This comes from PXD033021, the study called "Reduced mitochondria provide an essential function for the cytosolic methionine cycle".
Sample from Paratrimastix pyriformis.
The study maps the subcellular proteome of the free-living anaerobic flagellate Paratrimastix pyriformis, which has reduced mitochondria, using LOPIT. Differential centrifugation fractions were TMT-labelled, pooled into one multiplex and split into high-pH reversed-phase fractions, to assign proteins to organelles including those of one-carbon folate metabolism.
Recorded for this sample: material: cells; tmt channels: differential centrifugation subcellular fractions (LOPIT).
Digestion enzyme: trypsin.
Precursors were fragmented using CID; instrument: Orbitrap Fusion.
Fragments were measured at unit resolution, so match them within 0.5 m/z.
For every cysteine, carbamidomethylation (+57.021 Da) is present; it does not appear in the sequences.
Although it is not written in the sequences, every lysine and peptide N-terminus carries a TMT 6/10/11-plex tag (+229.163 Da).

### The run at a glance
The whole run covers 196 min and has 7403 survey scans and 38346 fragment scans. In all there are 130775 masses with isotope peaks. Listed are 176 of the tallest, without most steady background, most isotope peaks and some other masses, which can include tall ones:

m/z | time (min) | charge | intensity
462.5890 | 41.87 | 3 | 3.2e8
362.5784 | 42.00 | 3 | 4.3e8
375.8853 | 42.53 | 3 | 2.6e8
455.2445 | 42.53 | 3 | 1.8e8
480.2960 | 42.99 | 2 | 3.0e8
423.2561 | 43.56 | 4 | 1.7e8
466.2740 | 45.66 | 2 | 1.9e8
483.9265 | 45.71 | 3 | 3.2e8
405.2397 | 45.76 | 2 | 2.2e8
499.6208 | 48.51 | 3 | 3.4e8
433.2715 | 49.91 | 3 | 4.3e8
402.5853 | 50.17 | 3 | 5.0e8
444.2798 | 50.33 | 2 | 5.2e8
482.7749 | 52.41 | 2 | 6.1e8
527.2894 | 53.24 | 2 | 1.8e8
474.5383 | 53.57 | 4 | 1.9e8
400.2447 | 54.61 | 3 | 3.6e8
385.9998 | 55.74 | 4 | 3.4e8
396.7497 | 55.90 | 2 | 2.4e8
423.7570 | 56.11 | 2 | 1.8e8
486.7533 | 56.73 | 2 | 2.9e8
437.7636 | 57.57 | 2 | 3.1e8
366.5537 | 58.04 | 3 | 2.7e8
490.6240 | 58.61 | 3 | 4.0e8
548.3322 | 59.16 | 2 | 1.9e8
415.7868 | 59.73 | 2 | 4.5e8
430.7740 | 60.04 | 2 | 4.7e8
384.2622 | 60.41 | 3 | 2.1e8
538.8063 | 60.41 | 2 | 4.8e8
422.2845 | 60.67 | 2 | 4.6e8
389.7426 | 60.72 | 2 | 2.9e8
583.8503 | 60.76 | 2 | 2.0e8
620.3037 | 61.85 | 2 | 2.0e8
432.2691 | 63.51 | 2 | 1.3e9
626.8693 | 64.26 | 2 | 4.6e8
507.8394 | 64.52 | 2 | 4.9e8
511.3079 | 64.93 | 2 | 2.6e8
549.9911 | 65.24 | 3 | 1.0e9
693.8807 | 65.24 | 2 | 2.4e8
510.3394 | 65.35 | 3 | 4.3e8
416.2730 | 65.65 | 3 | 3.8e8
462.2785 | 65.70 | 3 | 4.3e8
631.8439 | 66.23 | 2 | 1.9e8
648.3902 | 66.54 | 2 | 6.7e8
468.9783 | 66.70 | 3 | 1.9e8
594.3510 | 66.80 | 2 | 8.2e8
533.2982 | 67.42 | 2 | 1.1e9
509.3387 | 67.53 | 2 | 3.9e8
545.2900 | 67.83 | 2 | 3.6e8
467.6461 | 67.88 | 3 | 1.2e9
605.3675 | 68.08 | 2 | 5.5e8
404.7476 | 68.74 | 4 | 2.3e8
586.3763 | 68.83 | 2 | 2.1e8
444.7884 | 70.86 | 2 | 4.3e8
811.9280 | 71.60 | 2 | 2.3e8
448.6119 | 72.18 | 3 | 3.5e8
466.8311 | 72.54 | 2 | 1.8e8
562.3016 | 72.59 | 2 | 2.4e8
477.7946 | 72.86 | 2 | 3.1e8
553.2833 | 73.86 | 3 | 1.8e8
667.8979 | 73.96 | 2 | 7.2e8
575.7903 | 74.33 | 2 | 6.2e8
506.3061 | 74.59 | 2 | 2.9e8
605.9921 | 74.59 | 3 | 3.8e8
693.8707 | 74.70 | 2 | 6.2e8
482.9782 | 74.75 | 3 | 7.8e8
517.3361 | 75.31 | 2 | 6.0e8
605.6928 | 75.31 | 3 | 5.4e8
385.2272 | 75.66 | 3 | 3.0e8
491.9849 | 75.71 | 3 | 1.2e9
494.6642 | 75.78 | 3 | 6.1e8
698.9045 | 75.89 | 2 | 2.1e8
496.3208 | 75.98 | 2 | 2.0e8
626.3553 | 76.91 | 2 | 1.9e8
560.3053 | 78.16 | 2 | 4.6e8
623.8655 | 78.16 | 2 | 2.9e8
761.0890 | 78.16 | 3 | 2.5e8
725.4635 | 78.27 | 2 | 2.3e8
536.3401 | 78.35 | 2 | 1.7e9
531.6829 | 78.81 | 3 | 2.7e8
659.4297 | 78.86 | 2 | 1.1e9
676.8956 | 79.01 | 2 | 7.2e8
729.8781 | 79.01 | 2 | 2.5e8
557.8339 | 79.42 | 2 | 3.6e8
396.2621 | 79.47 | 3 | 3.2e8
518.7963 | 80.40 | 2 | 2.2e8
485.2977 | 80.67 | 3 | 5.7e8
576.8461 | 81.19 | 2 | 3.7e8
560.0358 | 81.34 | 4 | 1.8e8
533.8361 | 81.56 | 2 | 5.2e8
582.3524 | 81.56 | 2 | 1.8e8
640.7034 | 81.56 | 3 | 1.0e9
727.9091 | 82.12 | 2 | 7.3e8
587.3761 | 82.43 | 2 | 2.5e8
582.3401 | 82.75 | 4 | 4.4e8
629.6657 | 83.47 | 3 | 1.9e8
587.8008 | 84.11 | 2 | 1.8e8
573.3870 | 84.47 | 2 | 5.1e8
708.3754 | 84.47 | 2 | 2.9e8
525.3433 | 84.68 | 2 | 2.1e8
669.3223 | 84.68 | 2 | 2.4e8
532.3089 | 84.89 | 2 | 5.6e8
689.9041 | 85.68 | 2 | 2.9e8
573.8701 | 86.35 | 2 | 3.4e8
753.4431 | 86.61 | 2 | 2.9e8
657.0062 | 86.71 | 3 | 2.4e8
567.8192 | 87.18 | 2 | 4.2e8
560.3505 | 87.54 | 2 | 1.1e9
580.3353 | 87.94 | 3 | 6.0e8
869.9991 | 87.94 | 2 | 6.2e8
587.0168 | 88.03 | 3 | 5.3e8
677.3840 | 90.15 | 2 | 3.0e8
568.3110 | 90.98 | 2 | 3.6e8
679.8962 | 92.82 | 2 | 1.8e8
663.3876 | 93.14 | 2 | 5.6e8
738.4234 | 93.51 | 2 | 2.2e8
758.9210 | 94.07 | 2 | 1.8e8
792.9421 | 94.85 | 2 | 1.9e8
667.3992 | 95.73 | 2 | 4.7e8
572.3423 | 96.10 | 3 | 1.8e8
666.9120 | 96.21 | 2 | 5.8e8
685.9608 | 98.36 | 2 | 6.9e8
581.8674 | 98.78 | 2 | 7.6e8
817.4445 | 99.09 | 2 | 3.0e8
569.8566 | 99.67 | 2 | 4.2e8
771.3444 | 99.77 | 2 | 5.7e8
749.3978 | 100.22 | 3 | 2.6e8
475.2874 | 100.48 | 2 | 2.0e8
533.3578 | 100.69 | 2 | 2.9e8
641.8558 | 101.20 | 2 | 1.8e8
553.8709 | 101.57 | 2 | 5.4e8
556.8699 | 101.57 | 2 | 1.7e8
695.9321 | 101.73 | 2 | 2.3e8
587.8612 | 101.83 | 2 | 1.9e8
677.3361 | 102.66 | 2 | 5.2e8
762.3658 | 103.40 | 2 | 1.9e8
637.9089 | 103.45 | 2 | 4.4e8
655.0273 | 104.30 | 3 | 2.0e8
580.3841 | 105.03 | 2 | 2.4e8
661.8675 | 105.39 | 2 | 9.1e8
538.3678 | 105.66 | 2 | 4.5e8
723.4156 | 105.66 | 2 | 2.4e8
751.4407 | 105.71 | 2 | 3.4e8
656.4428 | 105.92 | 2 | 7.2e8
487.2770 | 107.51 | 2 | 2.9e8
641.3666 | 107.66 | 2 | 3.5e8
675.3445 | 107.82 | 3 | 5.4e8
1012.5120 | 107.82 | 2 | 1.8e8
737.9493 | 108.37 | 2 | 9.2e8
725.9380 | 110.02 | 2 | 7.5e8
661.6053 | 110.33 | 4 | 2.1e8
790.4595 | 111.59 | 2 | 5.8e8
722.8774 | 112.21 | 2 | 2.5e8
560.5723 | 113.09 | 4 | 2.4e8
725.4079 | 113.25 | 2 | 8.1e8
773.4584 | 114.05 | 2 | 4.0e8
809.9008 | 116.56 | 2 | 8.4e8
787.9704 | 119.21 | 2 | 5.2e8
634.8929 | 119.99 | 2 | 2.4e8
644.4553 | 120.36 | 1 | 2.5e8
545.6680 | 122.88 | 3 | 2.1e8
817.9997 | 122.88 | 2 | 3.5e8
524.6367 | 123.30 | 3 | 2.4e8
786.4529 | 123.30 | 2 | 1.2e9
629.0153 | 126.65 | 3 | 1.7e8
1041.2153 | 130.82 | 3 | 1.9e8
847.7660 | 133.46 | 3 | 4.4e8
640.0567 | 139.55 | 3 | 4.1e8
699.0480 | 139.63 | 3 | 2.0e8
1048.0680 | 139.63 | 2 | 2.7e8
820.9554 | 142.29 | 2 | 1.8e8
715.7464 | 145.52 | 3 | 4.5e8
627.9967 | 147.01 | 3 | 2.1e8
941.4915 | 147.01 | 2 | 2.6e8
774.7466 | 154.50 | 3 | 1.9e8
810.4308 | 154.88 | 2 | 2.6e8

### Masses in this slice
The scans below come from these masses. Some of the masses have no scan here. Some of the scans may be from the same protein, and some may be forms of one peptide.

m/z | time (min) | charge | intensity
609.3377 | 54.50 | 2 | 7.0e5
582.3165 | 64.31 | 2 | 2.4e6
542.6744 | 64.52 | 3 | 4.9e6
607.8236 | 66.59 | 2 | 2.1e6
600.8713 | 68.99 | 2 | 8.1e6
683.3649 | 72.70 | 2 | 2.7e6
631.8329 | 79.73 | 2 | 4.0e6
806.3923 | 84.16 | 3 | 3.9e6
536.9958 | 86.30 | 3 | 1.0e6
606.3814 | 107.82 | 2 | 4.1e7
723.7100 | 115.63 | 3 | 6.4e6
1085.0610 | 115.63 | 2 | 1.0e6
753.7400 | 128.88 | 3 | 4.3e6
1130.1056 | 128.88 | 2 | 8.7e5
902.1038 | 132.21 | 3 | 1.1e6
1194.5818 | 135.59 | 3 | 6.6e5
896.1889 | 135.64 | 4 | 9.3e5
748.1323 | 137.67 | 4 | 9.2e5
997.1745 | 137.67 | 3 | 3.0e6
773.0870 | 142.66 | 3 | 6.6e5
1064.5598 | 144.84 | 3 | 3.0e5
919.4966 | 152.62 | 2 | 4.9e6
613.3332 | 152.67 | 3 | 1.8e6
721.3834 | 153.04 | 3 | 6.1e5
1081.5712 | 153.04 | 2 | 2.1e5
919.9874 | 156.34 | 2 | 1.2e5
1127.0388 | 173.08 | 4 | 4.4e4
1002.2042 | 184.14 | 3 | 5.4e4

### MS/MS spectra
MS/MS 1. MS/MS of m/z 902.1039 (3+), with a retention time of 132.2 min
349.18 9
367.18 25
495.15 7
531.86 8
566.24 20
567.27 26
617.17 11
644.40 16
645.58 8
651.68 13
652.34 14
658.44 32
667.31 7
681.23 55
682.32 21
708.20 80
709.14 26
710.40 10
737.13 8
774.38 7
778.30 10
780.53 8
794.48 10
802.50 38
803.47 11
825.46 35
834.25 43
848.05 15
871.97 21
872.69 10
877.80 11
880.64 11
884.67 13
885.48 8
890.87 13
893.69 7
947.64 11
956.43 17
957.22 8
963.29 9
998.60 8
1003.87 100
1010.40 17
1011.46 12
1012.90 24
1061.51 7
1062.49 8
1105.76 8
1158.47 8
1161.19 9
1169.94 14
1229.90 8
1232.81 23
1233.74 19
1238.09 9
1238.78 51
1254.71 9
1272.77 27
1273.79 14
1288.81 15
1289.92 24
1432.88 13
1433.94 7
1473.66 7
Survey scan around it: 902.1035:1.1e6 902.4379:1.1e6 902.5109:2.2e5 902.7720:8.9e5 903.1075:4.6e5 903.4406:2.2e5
Annotated peaks: no ion series assigned
Rank 1: no peptide assigned

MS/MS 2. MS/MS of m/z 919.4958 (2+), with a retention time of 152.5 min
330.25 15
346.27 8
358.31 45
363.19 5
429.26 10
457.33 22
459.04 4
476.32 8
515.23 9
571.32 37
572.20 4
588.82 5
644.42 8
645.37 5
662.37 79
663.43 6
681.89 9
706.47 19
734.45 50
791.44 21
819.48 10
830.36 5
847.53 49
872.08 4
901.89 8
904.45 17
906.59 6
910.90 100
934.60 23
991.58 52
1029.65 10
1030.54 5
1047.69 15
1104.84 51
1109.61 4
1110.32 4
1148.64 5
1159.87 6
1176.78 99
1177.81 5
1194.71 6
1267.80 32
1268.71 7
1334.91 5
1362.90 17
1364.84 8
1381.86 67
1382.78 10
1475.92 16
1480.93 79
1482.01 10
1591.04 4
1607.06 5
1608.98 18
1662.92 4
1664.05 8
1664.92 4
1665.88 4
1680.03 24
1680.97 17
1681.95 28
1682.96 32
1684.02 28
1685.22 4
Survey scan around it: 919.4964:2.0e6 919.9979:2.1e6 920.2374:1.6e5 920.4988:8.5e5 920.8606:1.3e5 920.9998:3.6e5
Annotated peaks:
363.19	y3 +MGR
476.32	y4 +L
662.37	y5 +W
791.44	y6 +E
904.45	y7 +L
991.58	y8 +S
1104.84	y9 +L
1267.80	y10 +Y
1381.86	y11 +N
1480.93	y12 +V
358.31	b1 +Q
457.33	b2 +V
571.32	b3 +N
734.45	b4 +Y
847.53	b5 +L
934.60	b6 +S
1047.69	b7 +L
1176.78	b8 +E
1362.90	b9 +W
1475.92	b10 +L
1607.06	b11 +M
1664.05	b12 +G
346.27	y3-17
644.42	y5-18
1364.84	y11-17
1029.65	b7-18
330.25	a1
429.26	a2
706.47	a4
819.48	a5
906.59	a6
1148.64	a8
910.90	precursor-18(2+)
572.20	b3 13C
663.43	y5 13C
1030.54	b7-18 13C
1177.81	b8 13C
1268.71	y10 13C
1382.78	y11 13C
1482.01	y12 13C
1664.92	b12 13C
Rank 1: QVNYLSLEWLMGR (almost certain, 99%)
From: Alpha-1,4 glucan phosphorylase (PAPYR_3115, A0ABQ8UUU0)

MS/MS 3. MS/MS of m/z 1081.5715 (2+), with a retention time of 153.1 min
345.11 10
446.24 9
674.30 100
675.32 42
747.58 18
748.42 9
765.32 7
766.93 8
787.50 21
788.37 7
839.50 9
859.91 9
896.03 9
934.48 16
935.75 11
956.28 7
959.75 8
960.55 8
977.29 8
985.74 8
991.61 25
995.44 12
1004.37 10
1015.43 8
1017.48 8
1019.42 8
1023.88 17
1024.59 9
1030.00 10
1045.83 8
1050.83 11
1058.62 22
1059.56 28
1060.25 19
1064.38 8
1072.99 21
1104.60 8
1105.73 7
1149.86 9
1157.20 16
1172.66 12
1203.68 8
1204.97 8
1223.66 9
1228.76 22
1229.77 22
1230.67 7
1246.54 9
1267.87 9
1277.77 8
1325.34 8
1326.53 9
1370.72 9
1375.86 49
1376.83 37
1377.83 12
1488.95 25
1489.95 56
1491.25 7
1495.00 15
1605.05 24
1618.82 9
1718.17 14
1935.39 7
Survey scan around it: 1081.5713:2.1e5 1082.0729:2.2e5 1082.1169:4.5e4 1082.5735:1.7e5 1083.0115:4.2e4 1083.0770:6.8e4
Annotated peaks:
1058.62	y9
1228.76	y11 +GI
1375.86	y12 +F
1488.95	y13 +I
345.11	b1 +D
446.24	b2 +T
674.30	b4 +ID
787.50	b5 +I
934.48	b6 +F
991.61	b7 +G
1104.60	b8 +I
1267.87	b9 +Y
1072.99	precursor-18(2+)
675.32	b4 13C
788.37	b5 13C
1229.77	y11 13C
1376.83	y12 13C
Rank 1: DTIDIFGIYQATAYSVR (almost certain, 99%)
From: Alpha-1,4 glucan phosphorylase (PAPYR_3115, A0ABQ8UUU0)

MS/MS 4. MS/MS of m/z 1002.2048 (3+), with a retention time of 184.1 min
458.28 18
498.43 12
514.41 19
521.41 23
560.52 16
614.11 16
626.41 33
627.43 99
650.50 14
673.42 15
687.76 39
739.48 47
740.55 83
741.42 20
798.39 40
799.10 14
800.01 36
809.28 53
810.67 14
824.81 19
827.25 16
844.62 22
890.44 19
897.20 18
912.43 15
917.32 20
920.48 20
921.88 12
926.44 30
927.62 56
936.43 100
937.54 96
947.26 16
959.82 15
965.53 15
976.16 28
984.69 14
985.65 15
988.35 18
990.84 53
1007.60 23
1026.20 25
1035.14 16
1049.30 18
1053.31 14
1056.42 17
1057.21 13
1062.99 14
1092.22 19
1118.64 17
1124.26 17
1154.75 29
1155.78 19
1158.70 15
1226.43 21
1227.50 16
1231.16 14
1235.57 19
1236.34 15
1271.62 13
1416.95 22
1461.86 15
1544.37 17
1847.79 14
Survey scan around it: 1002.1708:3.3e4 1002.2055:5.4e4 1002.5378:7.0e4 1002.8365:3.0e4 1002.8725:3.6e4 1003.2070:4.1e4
Annotated peaks:
498.43	y4
627.43	y5 +E
936.43	y8 +PIV
1007.60	y9 +A
1154.75	y10 +F
890.44	y16(2+)
947.26	y17(2+) +N
798.39	b6
926.44	b7 +Q
1226.43	b10 +EGN
809.28	b14(2+)
1035.14	b18(2+)
800.01	b14-18(2+)
1026.20	b18-18(2+)
614.11	b4 or b10(2+)
1155.78	y10 13C
1227.50	b10 13C
Rank 1: AAIEAIQEGNFGDASFFAPIVEPLLR (highly likely, 90%)
From: Alpha-1,4 glucan phosphorylase (PAPYR_3115, A0ABQ8UUU0)

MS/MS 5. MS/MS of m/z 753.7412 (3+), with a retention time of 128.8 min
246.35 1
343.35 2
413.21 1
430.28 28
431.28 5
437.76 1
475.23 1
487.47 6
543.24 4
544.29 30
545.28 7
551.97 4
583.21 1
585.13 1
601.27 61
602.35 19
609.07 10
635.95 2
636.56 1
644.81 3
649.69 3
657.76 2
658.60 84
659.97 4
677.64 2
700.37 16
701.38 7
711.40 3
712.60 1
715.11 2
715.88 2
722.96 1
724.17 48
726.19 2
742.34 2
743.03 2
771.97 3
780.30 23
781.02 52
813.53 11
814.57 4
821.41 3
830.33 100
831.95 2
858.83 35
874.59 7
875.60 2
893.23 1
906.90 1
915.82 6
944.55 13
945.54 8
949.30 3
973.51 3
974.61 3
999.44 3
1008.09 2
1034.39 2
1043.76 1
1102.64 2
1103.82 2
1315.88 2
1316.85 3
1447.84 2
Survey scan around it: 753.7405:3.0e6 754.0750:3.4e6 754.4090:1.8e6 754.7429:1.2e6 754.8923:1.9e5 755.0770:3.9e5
Annotated peaks:
430.28	y4
544.29	y5 +N
601.27	y6 +G
700.37	y7 +V
813.53	y8 +L
944.55	y9 +M
543.24	b3 +IAE
711.40	b5 +PA
874.59	b6 +Y
973.51	b7 +V
1102.64	b8 +E
609.07	b9(2+) +N
1315.88	b10 +V
658.60	b10(2+)
724.17	b11(2+) +M
780.30	b12(2+) +L
830.33	b13(2+) +V
715.11	b11-18(2+)
858.83	b14(2+) or y16(2+)
431.28	y4 13C
545.28	y5 13C
602.35	y6 13C
701.38	y7 13C
814.57	y8 13C
875.60	b6 13C
Rank 1: IAEPAYVENVMLVGNPSAR (almost certain, 99%)
From: DNA-directed RNA polymerase (PAPYR_10498, A0ABQ8U5V8)

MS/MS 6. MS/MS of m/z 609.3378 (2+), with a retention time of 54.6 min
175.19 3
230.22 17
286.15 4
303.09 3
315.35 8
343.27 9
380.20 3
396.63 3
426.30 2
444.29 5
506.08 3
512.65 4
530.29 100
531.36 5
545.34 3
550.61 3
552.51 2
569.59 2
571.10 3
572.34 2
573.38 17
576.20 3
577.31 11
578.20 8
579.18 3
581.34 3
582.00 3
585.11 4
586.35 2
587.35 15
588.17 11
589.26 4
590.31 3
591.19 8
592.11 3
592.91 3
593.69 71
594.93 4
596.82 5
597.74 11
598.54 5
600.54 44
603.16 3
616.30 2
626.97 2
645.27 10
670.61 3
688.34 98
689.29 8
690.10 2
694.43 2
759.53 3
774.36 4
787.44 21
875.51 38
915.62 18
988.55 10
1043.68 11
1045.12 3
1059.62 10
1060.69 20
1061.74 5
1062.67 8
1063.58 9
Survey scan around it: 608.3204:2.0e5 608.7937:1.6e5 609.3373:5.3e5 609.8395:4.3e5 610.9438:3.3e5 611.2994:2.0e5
Annotated peaks:
175.19	y1 +R
303.09	y2 +Q
530.29	y4 +VQ
645.27	y5 +D
774.36	y6 +E
875.51	y7 +T
343.27	b1 +I
444.29	b2 +T
573.38	b3 +E
688.34	b4 +D
787.44	b5 +V
915.62	b6 +Q
1043.68	b7 +Q
286.15	y2-17
426.30	b2-18
315.35	a1
545.34	a3
600.54	precursor-18(2+)
531.36	y4 13C
689.29	b4 13C
Rank 1: ITEDVQQR (almost certain, 99%)
From: Dynein regulatory complex protein 1 (PAPYR_6946, A0ABQ8UGR8)

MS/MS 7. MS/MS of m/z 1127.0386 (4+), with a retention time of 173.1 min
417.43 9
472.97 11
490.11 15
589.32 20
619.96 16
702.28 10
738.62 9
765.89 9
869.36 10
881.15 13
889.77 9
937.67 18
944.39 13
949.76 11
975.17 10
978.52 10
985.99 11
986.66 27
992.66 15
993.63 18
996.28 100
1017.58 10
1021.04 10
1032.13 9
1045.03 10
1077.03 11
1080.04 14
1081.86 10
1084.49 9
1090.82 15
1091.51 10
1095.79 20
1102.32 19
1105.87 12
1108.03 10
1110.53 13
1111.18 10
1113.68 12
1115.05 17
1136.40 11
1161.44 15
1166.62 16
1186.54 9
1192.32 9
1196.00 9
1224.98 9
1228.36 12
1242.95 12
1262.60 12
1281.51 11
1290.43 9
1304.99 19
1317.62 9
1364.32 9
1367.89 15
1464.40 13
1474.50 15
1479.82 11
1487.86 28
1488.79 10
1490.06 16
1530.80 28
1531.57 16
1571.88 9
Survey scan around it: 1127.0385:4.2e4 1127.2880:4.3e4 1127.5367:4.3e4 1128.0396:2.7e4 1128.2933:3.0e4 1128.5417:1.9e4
Annotated peaks: no ion series assigned
Rank 1: no peptide assigned

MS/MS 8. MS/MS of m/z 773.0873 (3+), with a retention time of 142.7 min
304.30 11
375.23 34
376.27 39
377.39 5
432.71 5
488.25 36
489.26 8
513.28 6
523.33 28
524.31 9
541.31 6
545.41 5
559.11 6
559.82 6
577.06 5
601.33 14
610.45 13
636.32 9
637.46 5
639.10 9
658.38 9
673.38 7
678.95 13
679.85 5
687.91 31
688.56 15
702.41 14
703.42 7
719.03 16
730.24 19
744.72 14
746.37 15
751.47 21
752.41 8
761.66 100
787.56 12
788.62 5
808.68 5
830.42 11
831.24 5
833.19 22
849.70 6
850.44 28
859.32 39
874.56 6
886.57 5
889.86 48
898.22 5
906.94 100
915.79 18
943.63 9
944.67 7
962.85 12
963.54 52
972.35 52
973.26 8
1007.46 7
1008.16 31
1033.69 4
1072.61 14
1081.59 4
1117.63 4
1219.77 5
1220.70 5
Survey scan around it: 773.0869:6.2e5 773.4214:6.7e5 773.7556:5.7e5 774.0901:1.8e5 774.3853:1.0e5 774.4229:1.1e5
Annotated peaks:
304.30	y2 +ER
375.23	y3 +A
488.25	y4 +L
601.33	y5 +L
702.41	y6 +T
830.42	y7 +Q
1072.61	y9 +EL
545.41	b3 +TTL
658.38	b4 +L
787.56	b5 +E
874.56	b6 +S
1117.63	b8 +NE
687.91	b10(2+) +QE
744.72	b11(2+) +L
859.32	b13(2+) +QT
915.79	b14(2+) +L
972.35	b15(2+) +L
1007.46	b16(2+) +A
678.95	b10-18(2+)
943.63	y8 or y16(2+)
489.26	y4 13C
703.42	y6 13C
788.62	b5 13C
831.24	y7 13C
Rank 1: TTLLESNEQELQTLLAER (highly likely, 90%)
From: Dynein regulatory complex protein 1 (PAPYR_6946, A0ABQ8UGR8)

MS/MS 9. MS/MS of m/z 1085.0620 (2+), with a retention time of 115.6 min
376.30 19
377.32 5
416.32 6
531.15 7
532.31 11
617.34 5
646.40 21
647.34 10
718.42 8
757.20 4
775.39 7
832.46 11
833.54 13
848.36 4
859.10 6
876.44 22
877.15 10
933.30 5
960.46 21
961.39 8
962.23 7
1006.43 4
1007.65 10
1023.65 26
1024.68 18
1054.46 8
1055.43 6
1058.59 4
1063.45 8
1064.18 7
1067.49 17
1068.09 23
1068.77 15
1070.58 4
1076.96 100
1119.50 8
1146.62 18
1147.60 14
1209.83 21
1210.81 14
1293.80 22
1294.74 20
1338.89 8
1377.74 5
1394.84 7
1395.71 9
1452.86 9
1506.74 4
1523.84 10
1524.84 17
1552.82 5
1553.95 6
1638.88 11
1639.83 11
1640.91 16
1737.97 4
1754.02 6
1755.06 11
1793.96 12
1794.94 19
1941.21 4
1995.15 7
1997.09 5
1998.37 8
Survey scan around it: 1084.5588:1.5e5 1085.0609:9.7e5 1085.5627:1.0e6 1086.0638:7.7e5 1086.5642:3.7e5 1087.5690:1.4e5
Annotated peaks:
376.30	y1 +K
532.31	y3 +GV
646.40	y4 +N
775.39	y5 +E
876.44	y6 +T
1023.65	y7 +F
1209.83	y8 +W
1552.82	y11 +TNQ
1754.02	y13 +NS
416.32	b1 +W
617.34	b3 +NS
718.42	b4 +T
832.46	b5 +N
960.46	b6 +Q
1146.62	b7 +W
1293.80	b8 +F
1394.84	b9 +T
1523.84	b10 +E
1793.96	b13 +NGV
1006.43	y7-17
1377.74	b9-17
1506.74	b10-17
1076.96	precursor-17(2+)
377.32	y1 13C
647.34	y4 13C
961.39	b6 13C
1024.68	y7 13C
1147.60	b7 13C
1210.81	y8 13C
1294.74	b8 13C
1553.95	y11 13C
Rank 1: WNSTNQWFTENGVK (almost certain, 99%)
From: Alpha-1,4 glucan phosphorylase (PAPYR_3115, A0ABQ8UUU0)

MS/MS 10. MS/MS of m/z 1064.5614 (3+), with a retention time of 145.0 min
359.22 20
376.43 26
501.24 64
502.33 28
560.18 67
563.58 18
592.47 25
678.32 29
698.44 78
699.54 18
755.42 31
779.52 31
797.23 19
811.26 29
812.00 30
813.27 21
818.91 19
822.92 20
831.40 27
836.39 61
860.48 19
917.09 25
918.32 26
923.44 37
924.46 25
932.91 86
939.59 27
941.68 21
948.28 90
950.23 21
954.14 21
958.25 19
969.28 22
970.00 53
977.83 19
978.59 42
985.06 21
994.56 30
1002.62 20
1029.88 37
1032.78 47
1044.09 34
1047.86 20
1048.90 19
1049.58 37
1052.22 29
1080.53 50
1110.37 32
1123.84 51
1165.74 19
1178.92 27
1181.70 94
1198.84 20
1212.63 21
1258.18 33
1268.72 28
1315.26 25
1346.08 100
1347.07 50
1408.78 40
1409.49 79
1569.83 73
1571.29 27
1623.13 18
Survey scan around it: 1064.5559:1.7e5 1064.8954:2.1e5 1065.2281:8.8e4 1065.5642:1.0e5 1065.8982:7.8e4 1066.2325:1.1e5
Annotated peaks:
678.32	y4
779.52	y5 +T
836.39	y6 +G
923.44	y7 +S
994.56	y8 +A
359.22	b1 +E
698.44	b4 +III
1165.74	b9
811.26	b13(2+)
970.00	b17(2+)
1178.92	b21(2+)
1408.78	b26(2+)
699.54	b4 13C
924.46	y7 13C
Rank 1: EIIIPAADISQQISTAGMEASGTGNMK (almost certain, 99%)
From: Alpha-1,4 glucan phosphorylase (PAPYR_3115, A0ABQ8UUU0)

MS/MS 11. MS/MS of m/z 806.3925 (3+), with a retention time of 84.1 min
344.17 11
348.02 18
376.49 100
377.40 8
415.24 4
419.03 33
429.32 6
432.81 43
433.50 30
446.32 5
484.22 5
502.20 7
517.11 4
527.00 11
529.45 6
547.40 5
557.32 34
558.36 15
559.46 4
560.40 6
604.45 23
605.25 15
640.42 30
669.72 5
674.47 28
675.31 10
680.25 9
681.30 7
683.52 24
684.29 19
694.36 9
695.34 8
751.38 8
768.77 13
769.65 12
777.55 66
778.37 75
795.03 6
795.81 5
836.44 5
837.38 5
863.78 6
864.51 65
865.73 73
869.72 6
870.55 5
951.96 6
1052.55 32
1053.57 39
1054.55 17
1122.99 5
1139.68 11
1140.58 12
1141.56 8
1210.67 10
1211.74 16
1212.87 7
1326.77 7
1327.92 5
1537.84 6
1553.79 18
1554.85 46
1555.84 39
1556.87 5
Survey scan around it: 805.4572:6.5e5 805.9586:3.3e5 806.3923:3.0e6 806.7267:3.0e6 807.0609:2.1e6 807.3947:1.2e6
Annotated peaks:
517.11	y4
680.25	y5 +Y
1052.55	y8 +PFQ
527.00	y8(2+)
1139.68	y9 +S
1210.67	y10 +A
1553.79	y13 +PMD
777.55	y13(2+)
429.32	b3 +AGA
557.32	b4 +Q
694.36	b5 +H
348.02	b5(2+)
751.38	b6 +G
376.49	b6(2+)
864.51	b7 +I
432.81	b7(2+)
604.45	b10(2+) +PMD
683.52	b12(2+) +AS
869.72	b15(2+) +PFQ
674.47	b12-18(2+)
529.45	a4
836.44	a7
768.77	y13-18(2+) or y13-17(2+)
558.36	b4 13C
Rank 1: AGAQHGIPMDASPFQYNNNR (almost certain, 99%)
From: DNA-directed RNA polymerase (PAPYR_10498, A0ABQ8U5V8)

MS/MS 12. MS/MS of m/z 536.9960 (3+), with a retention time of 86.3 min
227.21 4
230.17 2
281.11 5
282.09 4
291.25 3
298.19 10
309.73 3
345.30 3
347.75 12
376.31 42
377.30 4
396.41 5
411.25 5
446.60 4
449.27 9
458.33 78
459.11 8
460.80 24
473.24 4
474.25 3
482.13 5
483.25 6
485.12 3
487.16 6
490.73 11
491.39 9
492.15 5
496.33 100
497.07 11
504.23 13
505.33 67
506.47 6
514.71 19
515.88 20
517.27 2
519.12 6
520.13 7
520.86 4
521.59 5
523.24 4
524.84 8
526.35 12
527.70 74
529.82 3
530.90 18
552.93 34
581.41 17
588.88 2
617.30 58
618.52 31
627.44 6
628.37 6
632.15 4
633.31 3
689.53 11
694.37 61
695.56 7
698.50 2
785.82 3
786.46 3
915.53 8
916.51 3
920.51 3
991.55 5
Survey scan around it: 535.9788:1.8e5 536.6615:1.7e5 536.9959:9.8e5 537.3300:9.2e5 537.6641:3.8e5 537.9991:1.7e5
Annotated peaks:
376.31	y1 +K
505.33	y2 +E
309.73	y3(2+) +L
689.53	y4 +A
915.53	y6 +PE
458.33	y6(2+)
514.71	y7(2+) +L
581.41	b3 +HTI
291.25	b3(2+)
694.37	b4 +L
347.75	b4(2+)
396.41	b5(2+) +P
920.51	b6 +E
460.80	b6(2+)
991.55	b7 +A
496.33	b7(2+)
552.93	b8(2+) +L
617.30	b9(2+) +E
449.27	y6-18(2+)
377.30	y1 13C
506.47	y2 13C
695.56	b4 13C
916.51	y6 13C
Rank 1: HTILPEALEK (almost certain, 99%)
From: Alpha-1,4 glucan phosphorylase (PAPYR_3115, A0ABQ8UUU0)

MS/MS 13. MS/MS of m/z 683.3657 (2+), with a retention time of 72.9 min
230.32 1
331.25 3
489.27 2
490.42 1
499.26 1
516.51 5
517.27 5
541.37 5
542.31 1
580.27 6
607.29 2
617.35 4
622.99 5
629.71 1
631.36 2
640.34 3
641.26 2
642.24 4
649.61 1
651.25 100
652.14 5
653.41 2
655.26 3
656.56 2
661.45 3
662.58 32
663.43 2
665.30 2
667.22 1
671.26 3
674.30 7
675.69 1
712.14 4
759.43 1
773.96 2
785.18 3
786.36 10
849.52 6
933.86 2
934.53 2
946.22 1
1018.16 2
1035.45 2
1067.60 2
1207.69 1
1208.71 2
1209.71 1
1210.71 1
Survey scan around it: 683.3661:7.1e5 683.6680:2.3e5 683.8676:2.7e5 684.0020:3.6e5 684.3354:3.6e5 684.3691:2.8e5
Annotated peaks:
580.27	y3 +M(+15.99)GK
849.52	y6 +PGD
1035.45	y7 +W
331.25	b1 +T
517.27	b2 +W
671.26	b4 +PG
786.36	b5 +D
489.27	a2
674.30	precursor-18(2+)
Rank 1: TWPGDM(+15.99)GK (more likely than not, 75%)
From: Alpha-1,4 glucan phosphorylase (PAPYR_3115, A0ABQ8UUU0), if the peptide is right

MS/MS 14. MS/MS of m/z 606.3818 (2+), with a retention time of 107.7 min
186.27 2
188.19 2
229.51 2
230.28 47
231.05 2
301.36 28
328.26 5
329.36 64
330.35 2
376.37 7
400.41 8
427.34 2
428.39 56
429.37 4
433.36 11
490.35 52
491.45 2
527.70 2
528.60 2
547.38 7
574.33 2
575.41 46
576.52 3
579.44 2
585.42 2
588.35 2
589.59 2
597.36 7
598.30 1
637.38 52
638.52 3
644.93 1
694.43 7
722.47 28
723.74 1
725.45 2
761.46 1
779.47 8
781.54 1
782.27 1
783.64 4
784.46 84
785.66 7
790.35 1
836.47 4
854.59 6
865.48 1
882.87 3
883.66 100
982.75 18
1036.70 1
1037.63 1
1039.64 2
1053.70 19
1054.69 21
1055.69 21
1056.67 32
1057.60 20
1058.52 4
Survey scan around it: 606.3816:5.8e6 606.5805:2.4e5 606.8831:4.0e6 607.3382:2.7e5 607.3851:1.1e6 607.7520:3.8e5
Annotated peaks:
376.37	y1 +K
433.36	y2 +G
490.35	y3 +G
637.38	y4 +F
784.46	y5 +F
883.66	y6 +V
329.36	b1 +V
428.39	b2 +V
575.41	b3 +F
722.47	b4 +F
779.47	b5 +G
836.47	b6 +G
761.46	b5-18
301.36	a1
400.41	a2
547.38	a3
694.43	a4
597.36	precursor-18(2+)
429.37	b2 13C
491.45	y3 13C
576.52	b3 13C
638.52	y4 13C
785.66	y5 13C
Rank 1: VVFFGGK (almost certain, 99%)
From: Alpha-1,4 glucan phosphorylase (PAPYR_3115, A0ABQ8UUU0)

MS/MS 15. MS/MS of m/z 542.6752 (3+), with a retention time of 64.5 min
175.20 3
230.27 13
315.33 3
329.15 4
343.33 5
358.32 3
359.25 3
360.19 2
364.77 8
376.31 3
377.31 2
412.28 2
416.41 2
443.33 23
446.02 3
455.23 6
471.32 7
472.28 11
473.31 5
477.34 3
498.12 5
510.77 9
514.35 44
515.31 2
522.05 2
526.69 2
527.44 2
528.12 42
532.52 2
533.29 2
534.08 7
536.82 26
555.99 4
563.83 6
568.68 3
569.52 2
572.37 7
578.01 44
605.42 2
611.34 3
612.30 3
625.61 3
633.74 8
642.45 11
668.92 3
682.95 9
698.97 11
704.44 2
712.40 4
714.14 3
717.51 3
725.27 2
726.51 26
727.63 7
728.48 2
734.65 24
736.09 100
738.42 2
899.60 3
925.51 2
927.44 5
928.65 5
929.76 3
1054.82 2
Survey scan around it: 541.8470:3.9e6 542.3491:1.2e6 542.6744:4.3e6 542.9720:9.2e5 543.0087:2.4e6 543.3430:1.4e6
Annotated peaks:
175.20	y1 +R
472.28	y4 +PIS
1054.82	y7 +PQK
528.12	y7(2+)
642.45	y9(2+) +QT
343.33	b1 +L
471.32	b2 +Q
572.37	b3 +T
578.01	b6(2+) +PQK
682.95	b8(2+) +PI
726.51	b9(2+) +S
315.33	a1
443.33	a2
633.74	y9-18(2+) or y9-17(2+)
536.82	precursor-18(3+)
Rank 1: LQTPQKPISR (almost certain, 99%)
From: DNA-directed RNA polymerase (PAPYR_10498, A0ABQ8U5V8)

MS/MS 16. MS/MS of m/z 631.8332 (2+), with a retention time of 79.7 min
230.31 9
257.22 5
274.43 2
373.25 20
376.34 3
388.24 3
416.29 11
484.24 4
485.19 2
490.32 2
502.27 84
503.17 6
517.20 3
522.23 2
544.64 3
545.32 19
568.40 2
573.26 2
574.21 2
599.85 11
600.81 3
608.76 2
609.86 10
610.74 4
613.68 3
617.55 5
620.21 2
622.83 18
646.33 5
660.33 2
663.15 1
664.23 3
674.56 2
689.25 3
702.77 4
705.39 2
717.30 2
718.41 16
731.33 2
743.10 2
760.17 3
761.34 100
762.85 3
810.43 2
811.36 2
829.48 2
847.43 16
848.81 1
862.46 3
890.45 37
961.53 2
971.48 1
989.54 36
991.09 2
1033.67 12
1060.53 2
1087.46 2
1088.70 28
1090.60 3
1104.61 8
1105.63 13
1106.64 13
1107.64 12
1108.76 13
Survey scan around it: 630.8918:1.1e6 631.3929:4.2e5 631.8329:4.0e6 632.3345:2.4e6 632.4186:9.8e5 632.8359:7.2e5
Annotated peaks:
373.25	y3 +VVR
502.27	y4 +E
718.41	y6 +TD
847.43	y7 +E
416.29	b1 +W
545.32	b2 +E
646.33	b3 +T
761.34	b4 +D
890.45	b5 +E
989.54	b6 +V
1088.70	b7 +V
257.22	y2-17
484.24	y4-18
829.48	y7-18
971.48	b6-18
388.24	a1
862.46	a5
961.53	a6
622.83	precursor-18(2+)
503.17	y4 13C
Rank 1: WETDEVVR (almost certain, 99%)
From: Alpha-1,4 glucan phosphorylase (PAPYR_3115, A0ABQ8UUU0)

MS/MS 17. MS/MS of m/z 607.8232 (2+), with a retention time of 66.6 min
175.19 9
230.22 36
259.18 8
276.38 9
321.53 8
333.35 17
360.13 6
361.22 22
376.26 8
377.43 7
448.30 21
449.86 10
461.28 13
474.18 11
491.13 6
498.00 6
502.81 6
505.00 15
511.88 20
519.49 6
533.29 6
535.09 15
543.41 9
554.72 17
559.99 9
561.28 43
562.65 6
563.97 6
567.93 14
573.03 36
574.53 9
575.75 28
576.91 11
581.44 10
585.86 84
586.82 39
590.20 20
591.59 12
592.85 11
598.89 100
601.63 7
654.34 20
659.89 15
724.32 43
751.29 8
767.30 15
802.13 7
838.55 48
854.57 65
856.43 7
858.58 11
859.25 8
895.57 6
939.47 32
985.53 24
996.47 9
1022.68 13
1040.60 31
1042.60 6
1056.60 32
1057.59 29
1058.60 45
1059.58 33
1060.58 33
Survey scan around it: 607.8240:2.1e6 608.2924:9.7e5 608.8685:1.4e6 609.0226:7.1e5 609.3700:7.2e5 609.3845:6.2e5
Annotated peaks:
175.19	y1 +R
276.38	y2 +T
491.13	y4 +NT
654.34	y5 +Y
767.30	y6 +I
854.57	y7 +S
361.22	b1 +M
448.30	b2 +S
561.28	b3 +I
724.32	b4 +Y
838.55	b5 +N
939.47	b6 +T
1040.60	b7 +T
259.18	y2-17
360.13	y3-17
474.18	y4-17
543.41	b3-18
1022.68	b7-18
333.35	a1
533.29	a3
598.89	precursor-18(2+)
Rank 1: MSIYNTTR (almost certain, 99%)
From: Alpha-1,4 glucan phosphorylase (PAPYR_3115, A0ABQ8UUU0)

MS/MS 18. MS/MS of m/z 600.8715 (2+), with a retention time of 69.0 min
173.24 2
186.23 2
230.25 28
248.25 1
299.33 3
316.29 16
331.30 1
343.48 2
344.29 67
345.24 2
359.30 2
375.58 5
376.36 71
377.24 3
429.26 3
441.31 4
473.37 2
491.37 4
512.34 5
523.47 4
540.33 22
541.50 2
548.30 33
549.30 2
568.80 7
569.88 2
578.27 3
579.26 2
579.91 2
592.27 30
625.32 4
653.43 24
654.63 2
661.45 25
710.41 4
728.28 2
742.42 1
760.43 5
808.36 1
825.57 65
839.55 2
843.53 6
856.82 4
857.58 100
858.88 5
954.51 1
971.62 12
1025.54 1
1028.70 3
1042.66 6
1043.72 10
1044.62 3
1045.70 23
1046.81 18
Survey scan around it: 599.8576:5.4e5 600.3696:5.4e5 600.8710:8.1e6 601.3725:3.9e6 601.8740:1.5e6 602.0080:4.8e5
Annotated peaks:
376.36	y1 +K
491.37	y2 +D
548.30	y3 +G
661.45	y4 +I
760.43	y5 +V
857.58	y6 +P
429.26	y6(2+)
344.29	b1 +N
441.31	b2 +P
540.33	b3 +V
653.43	b4 +I
710.41	b5 +G
825.57	b6 +D
523.47	b3-17
316.29	a1
512.34	a3
377.24	y1 13C
541.50	b3 13C
549.30	y3 13C
Rank 1: NPVIGDK (almost certain, 99%)
From: DNA-directed RNA polymerase (PAPYR_10498, A0ABQ8U5V8)

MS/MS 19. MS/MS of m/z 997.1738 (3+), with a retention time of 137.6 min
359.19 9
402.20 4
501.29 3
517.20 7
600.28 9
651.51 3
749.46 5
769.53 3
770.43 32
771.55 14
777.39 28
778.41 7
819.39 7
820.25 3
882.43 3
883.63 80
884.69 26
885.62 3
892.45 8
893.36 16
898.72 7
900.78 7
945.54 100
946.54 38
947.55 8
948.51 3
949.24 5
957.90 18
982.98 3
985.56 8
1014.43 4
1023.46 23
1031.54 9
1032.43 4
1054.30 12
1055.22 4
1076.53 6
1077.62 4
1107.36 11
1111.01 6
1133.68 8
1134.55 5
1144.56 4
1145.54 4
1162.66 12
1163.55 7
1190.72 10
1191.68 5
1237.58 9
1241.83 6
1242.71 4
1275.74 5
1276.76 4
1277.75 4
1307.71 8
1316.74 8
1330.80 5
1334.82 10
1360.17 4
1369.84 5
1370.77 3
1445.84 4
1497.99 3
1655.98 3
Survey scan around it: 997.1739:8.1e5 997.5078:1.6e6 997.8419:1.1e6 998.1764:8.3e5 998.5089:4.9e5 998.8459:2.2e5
Annotated peaks:
359.19	y3 +SPR
517.20	y5 +SA
777.39	y7 +PY
945.54	y9 +PA
1076.53	y10 +M
1133.68	y11 +G
1190.72	y12 +G
1334.82	y14 +GS
1054.30	y21(2+)
402.20	b2 +GD
501.29	b3 +V
600.28	b4 +V
770.43	b6 +GL
883.63	b7 +L
1241.83	b10 +PNF
1369.84	b11 +Q
1497.99	b12 +Q
1655.98	b14 +SA
900.78	b16(2+) +GS
957.90	b18(2+) +GG
1023.46	b19(2+) +M
1107.36	b21(2+) +PA
1237.58	b23(2+) +PY
771.55	b6 13C
778.41	y7 13C
884.69	b7 13C
946.54	y9 13C
1134.55	y11 13C
1191.68	y12 13C
1242.71	b10 13C
1370.77	b11 13C
Rank 1: GDVVGLLPNFQQSAGSGGMPAPYSASPR (almost certain, 99%)
From: Alpha-1,4 glucan phosphorylase (PAPYR_3115, A0ABQ8UUU0)

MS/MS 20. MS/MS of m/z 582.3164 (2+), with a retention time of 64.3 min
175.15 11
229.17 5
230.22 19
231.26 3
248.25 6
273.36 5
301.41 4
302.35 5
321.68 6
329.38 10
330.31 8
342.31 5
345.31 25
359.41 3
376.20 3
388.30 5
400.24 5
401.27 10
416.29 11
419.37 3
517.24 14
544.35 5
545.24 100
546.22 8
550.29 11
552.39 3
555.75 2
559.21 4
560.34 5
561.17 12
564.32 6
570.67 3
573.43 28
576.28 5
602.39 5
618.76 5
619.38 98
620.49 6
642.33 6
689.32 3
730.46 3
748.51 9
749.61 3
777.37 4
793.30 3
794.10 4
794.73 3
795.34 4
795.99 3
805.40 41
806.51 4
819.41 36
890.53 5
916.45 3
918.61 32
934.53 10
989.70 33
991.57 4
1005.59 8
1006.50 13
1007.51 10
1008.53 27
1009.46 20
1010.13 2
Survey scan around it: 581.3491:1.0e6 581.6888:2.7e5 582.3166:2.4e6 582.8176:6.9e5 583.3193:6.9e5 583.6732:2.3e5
Annotated peaks:
175.15	y1 +R
359.41	y3 +LA
619.38	y5 +PY
748.51	y6 +E
819.41	y7 +A
345.31	b1 +D
416.29	b2 +A
545.24	b3 +E
642.33	b4 +P
805.40	b5 +Y
918.61	b6 +L
989.70	b7 +A
229.17	y2-17
342.31	y3-17
602.39	y5-17
730.46	y6-18
401.27	y7-18(2+)
388.30	a2
517.24	a3
890.53	a6
573.43	precursor-18(2+)
546.22	b3 13C
620.49	y5 13C
749.61	y6 13C
806.51	b5 13C
Rank 1: DAEPYLAR (almost certain, 99%)
From: DNA-directed RNA polymerase (PAPYR_10498, A0ABQ8U5V8)

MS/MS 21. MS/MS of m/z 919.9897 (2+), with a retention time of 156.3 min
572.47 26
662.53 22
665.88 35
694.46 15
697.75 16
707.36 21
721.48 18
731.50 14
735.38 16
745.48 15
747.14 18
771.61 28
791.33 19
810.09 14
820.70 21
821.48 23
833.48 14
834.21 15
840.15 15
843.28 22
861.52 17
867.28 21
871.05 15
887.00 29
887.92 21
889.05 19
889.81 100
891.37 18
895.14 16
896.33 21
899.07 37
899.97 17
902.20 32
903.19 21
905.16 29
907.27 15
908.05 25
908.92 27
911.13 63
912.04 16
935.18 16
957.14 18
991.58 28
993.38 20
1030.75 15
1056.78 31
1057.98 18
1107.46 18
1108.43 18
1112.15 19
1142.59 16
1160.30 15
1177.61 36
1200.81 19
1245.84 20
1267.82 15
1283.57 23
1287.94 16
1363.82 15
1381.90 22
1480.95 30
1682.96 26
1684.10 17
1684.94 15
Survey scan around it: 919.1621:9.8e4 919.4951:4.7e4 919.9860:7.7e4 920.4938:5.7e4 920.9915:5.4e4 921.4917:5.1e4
Against scan 2, the neutral mass is about 0.99 Da heavier. Recurring here: that scan's y5, y8, y10, y11 and y12.
Annotated peaks:
662.53	y5
991.58	y8 +SLE
1267.82	y10 +YL
1381.90	y11 +N
1480.95	y12 +V
572.47	b3 +Q(+0.98)VN
735.38	b4 +Y
1177.61	b8
1363.82	b9 +W
1030.75	b7-18
820.70	a5
911.13	precursor-18(2+)
Rank 1: Q(+0.98)VNYLSLEWLMGR (highly likely, 95%); alternatively QVN(+0.98)YLSLEWLMGR (less likely, 5%)
The doubt is over which residue is modified.
From: Alpha-1,4 glucan phosphorylase (PAPYR_3115, A0ABQ8UUU0)

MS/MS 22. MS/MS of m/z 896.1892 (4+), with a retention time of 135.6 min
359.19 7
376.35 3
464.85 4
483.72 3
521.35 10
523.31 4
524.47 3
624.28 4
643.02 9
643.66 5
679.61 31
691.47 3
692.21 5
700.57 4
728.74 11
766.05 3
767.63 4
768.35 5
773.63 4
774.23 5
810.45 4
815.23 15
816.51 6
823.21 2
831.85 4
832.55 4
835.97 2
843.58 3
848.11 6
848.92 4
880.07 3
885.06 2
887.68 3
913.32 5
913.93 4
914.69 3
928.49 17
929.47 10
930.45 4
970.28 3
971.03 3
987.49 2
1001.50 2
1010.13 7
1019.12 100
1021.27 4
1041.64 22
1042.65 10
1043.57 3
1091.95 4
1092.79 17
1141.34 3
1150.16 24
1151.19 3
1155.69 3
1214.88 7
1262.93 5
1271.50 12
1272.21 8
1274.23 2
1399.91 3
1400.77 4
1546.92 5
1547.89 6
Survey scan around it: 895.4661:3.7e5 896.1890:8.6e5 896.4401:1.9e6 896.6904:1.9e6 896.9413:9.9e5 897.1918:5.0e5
Annotated peaks:
376.35	y1 +K
523.31	y2 +F
810.45	y5 +DAT
970.28	y14(2+)
679.61	y15(3+) +P
728.74	y16(3+) +F
1271.50	y19(2+) +NED
815.23	b5
928.49	b6 +L
1041.64	b7 +I
521.35	b7(2+)
1155.69	b8 +N
643.02	b9(2+) +E
1399.91	b10 +D
1546.92	b11 +F
929.47	b6 13C
1042.65	b7 13C
Rank 1: GSDYYLINEDFPLYQECQAHVDATFK (almost certain, 99%)
From: Alpha-1,4 glucan phosphorylase (PAPYR_3115, A0ABQ8UUU0)

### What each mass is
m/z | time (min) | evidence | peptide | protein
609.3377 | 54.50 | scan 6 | ITEDVQQR | Dynein regulatory complex protein 1 (A0ABQ8UGR8)
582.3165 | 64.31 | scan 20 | DAEPYLAR | DNA-directed RNA polymerase (A0ABQ8U5V8)
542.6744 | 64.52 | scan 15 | LQTPQKPISR | DNA-directed RNA polymerase (A0ABQ8U5V8)
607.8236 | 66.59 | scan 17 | MSIYNTTR | Alpha-1,4 glucan phosphorylase (A0ABQ8UUU0)
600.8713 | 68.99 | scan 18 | NPVIGDK | DNA-directed RNA polymerase (A0ABQ8U5V8)
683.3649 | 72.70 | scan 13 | TWPGDM(+15.99)GK (uncertain) | Alpha-1,4 glucan phosphorylase (A0ABQ8UUU0), if the peptide is right
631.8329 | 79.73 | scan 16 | WETDEVVR | Alpha-1,4 glucan phosphorylase (A0ABQ8UUU0)
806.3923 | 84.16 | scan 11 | AGAQHGIPMDASPFQYNNNR | DNA-directed RNA polymerase (A0ABQ8U5V8)
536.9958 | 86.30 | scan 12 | HTILPEALEK | Alpha-1,4 glucan phosphorylase (A0ABQ8UUU0)
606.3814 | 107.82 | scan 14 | VVFFGGK | Alpha-1,4 glucan phosphorylase (A0ABQ8UUU0)
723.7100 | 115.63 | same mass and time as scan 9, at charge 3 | WNSTNQWFTENGVK | Alpha-1,4 glucan phosphorylase (A0ABQ8UUU0)
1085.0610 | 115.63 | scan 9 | WNSTNQWFTENGVK | Alpha-1,4 glucan phosphorylase (A0ABQ8UUU0)
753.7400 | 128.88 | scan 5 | IAEPAYVENVMLVGNPSAR | DNA-directed RNA polymerase (A0ABQ8U5V8)
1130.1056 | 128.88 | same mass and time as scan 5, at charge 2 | IAEPAYVENVMLVGNPSAR | DNA-directed RNA polymerase (A0ABQ8U5V8)
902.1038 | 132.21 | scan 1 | unlabelled | -
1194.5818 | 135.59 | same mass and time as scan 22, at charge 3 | GSDYYLINEDFPLYQECQAHVDATFK | Alpha-1,4 glucan phosphorylase (A0ABQ8UUU0)
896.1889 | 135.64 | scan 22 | GSDYYLINEDFPLYQECQAHVDATFK | Alpha-1,4 glucan phosphorylase (A0ABQ8UUU0)
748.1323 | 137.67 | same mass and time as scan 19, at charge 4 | GDVVGLLPNFQQSAGSGGMPAPYSASPR | Alpha-1,4 glucan phosphorylase (A0ABQ8UUU0)
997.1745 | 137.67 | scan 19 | GDVVGLLPNFQQSAGSGGMPAPYSASPR | Alpha-1,4 glucan phosphorylase (A0ABQ8UUU0)
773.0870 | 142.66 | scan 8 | TTLLESNEQELQTLLAER | Dynein regulatory complex protein 1 (A0ABQ8UGR8)
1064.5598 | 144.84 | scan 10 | EIIIPAADISQQISTAGMEASGTGNMK | Alpha-1,4 glucan phosphorylase (A0ABQ8UUU0)
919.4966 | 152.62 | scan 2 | QVNYLSLEWLMGR | Alpha-1,4 glucan phosphorylase (A0ABQ8UUU0)
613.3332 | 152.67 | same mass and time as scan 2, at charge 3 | QVNYLSLEWLMGR | Alpha-1,4 glucan phosphorylase (A0ABQ8UUU0)
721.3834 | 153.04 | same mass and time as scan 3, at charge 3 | DTIDIFGIYQATAYSVR | Alpha-1,4 glucan phosphorylase (A0ABQ8UUU0)
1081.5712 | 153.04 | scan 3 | DTIDIFGIYQATAYSVR | Alpha-1,4 glucan phosphorylase (A0ABQ8UUU0)
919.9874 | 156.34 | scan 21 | Q(+0.98)VNYLSLEWLMGR (site uncertain) | Alpha-1,4 glucan phosphorylase (A0ABQ8UUU0)
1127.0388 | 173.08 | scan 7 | unlabelled | -
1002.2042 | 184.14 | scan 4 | AAIEAIQEGNFGDASFFAPIVEPLLR | Alpha-1,4 glucan phosphorylase (A0ABQ8UUU0)

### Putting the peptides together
- Scans 2, 3, 4, 9, 10, 12, 14, 16, 17, 19, 21 and 22: 11 peptides of Alpha-1,4 glucan phosphorylase (PAPYR_3115, A0ABQ8UUU0). These scans cover residues 38-65, 98-114, 121-147, 275-282, 429-438, 660-666, 712-738, 778-803, 806-831 and 839-846 of its 891 residues. Scan 13 may belong here too.
- Scans 5, 11, 15, 18 and 20: 5 peptides of DNA-directed RNA polymerase (PAPYR_10498, A0ABQ8U5V8). These scans cover residues 158-167, 430-456, 464-470 and 525-544 of its 736 residues.
- Scans 6 and 8: 2 peptides of Dynein regulatory complex protein 1 (PAPYR_6946, A0ABQ8UGR8). These scans cover residues 14-21 and 174-191 of its 754 residues.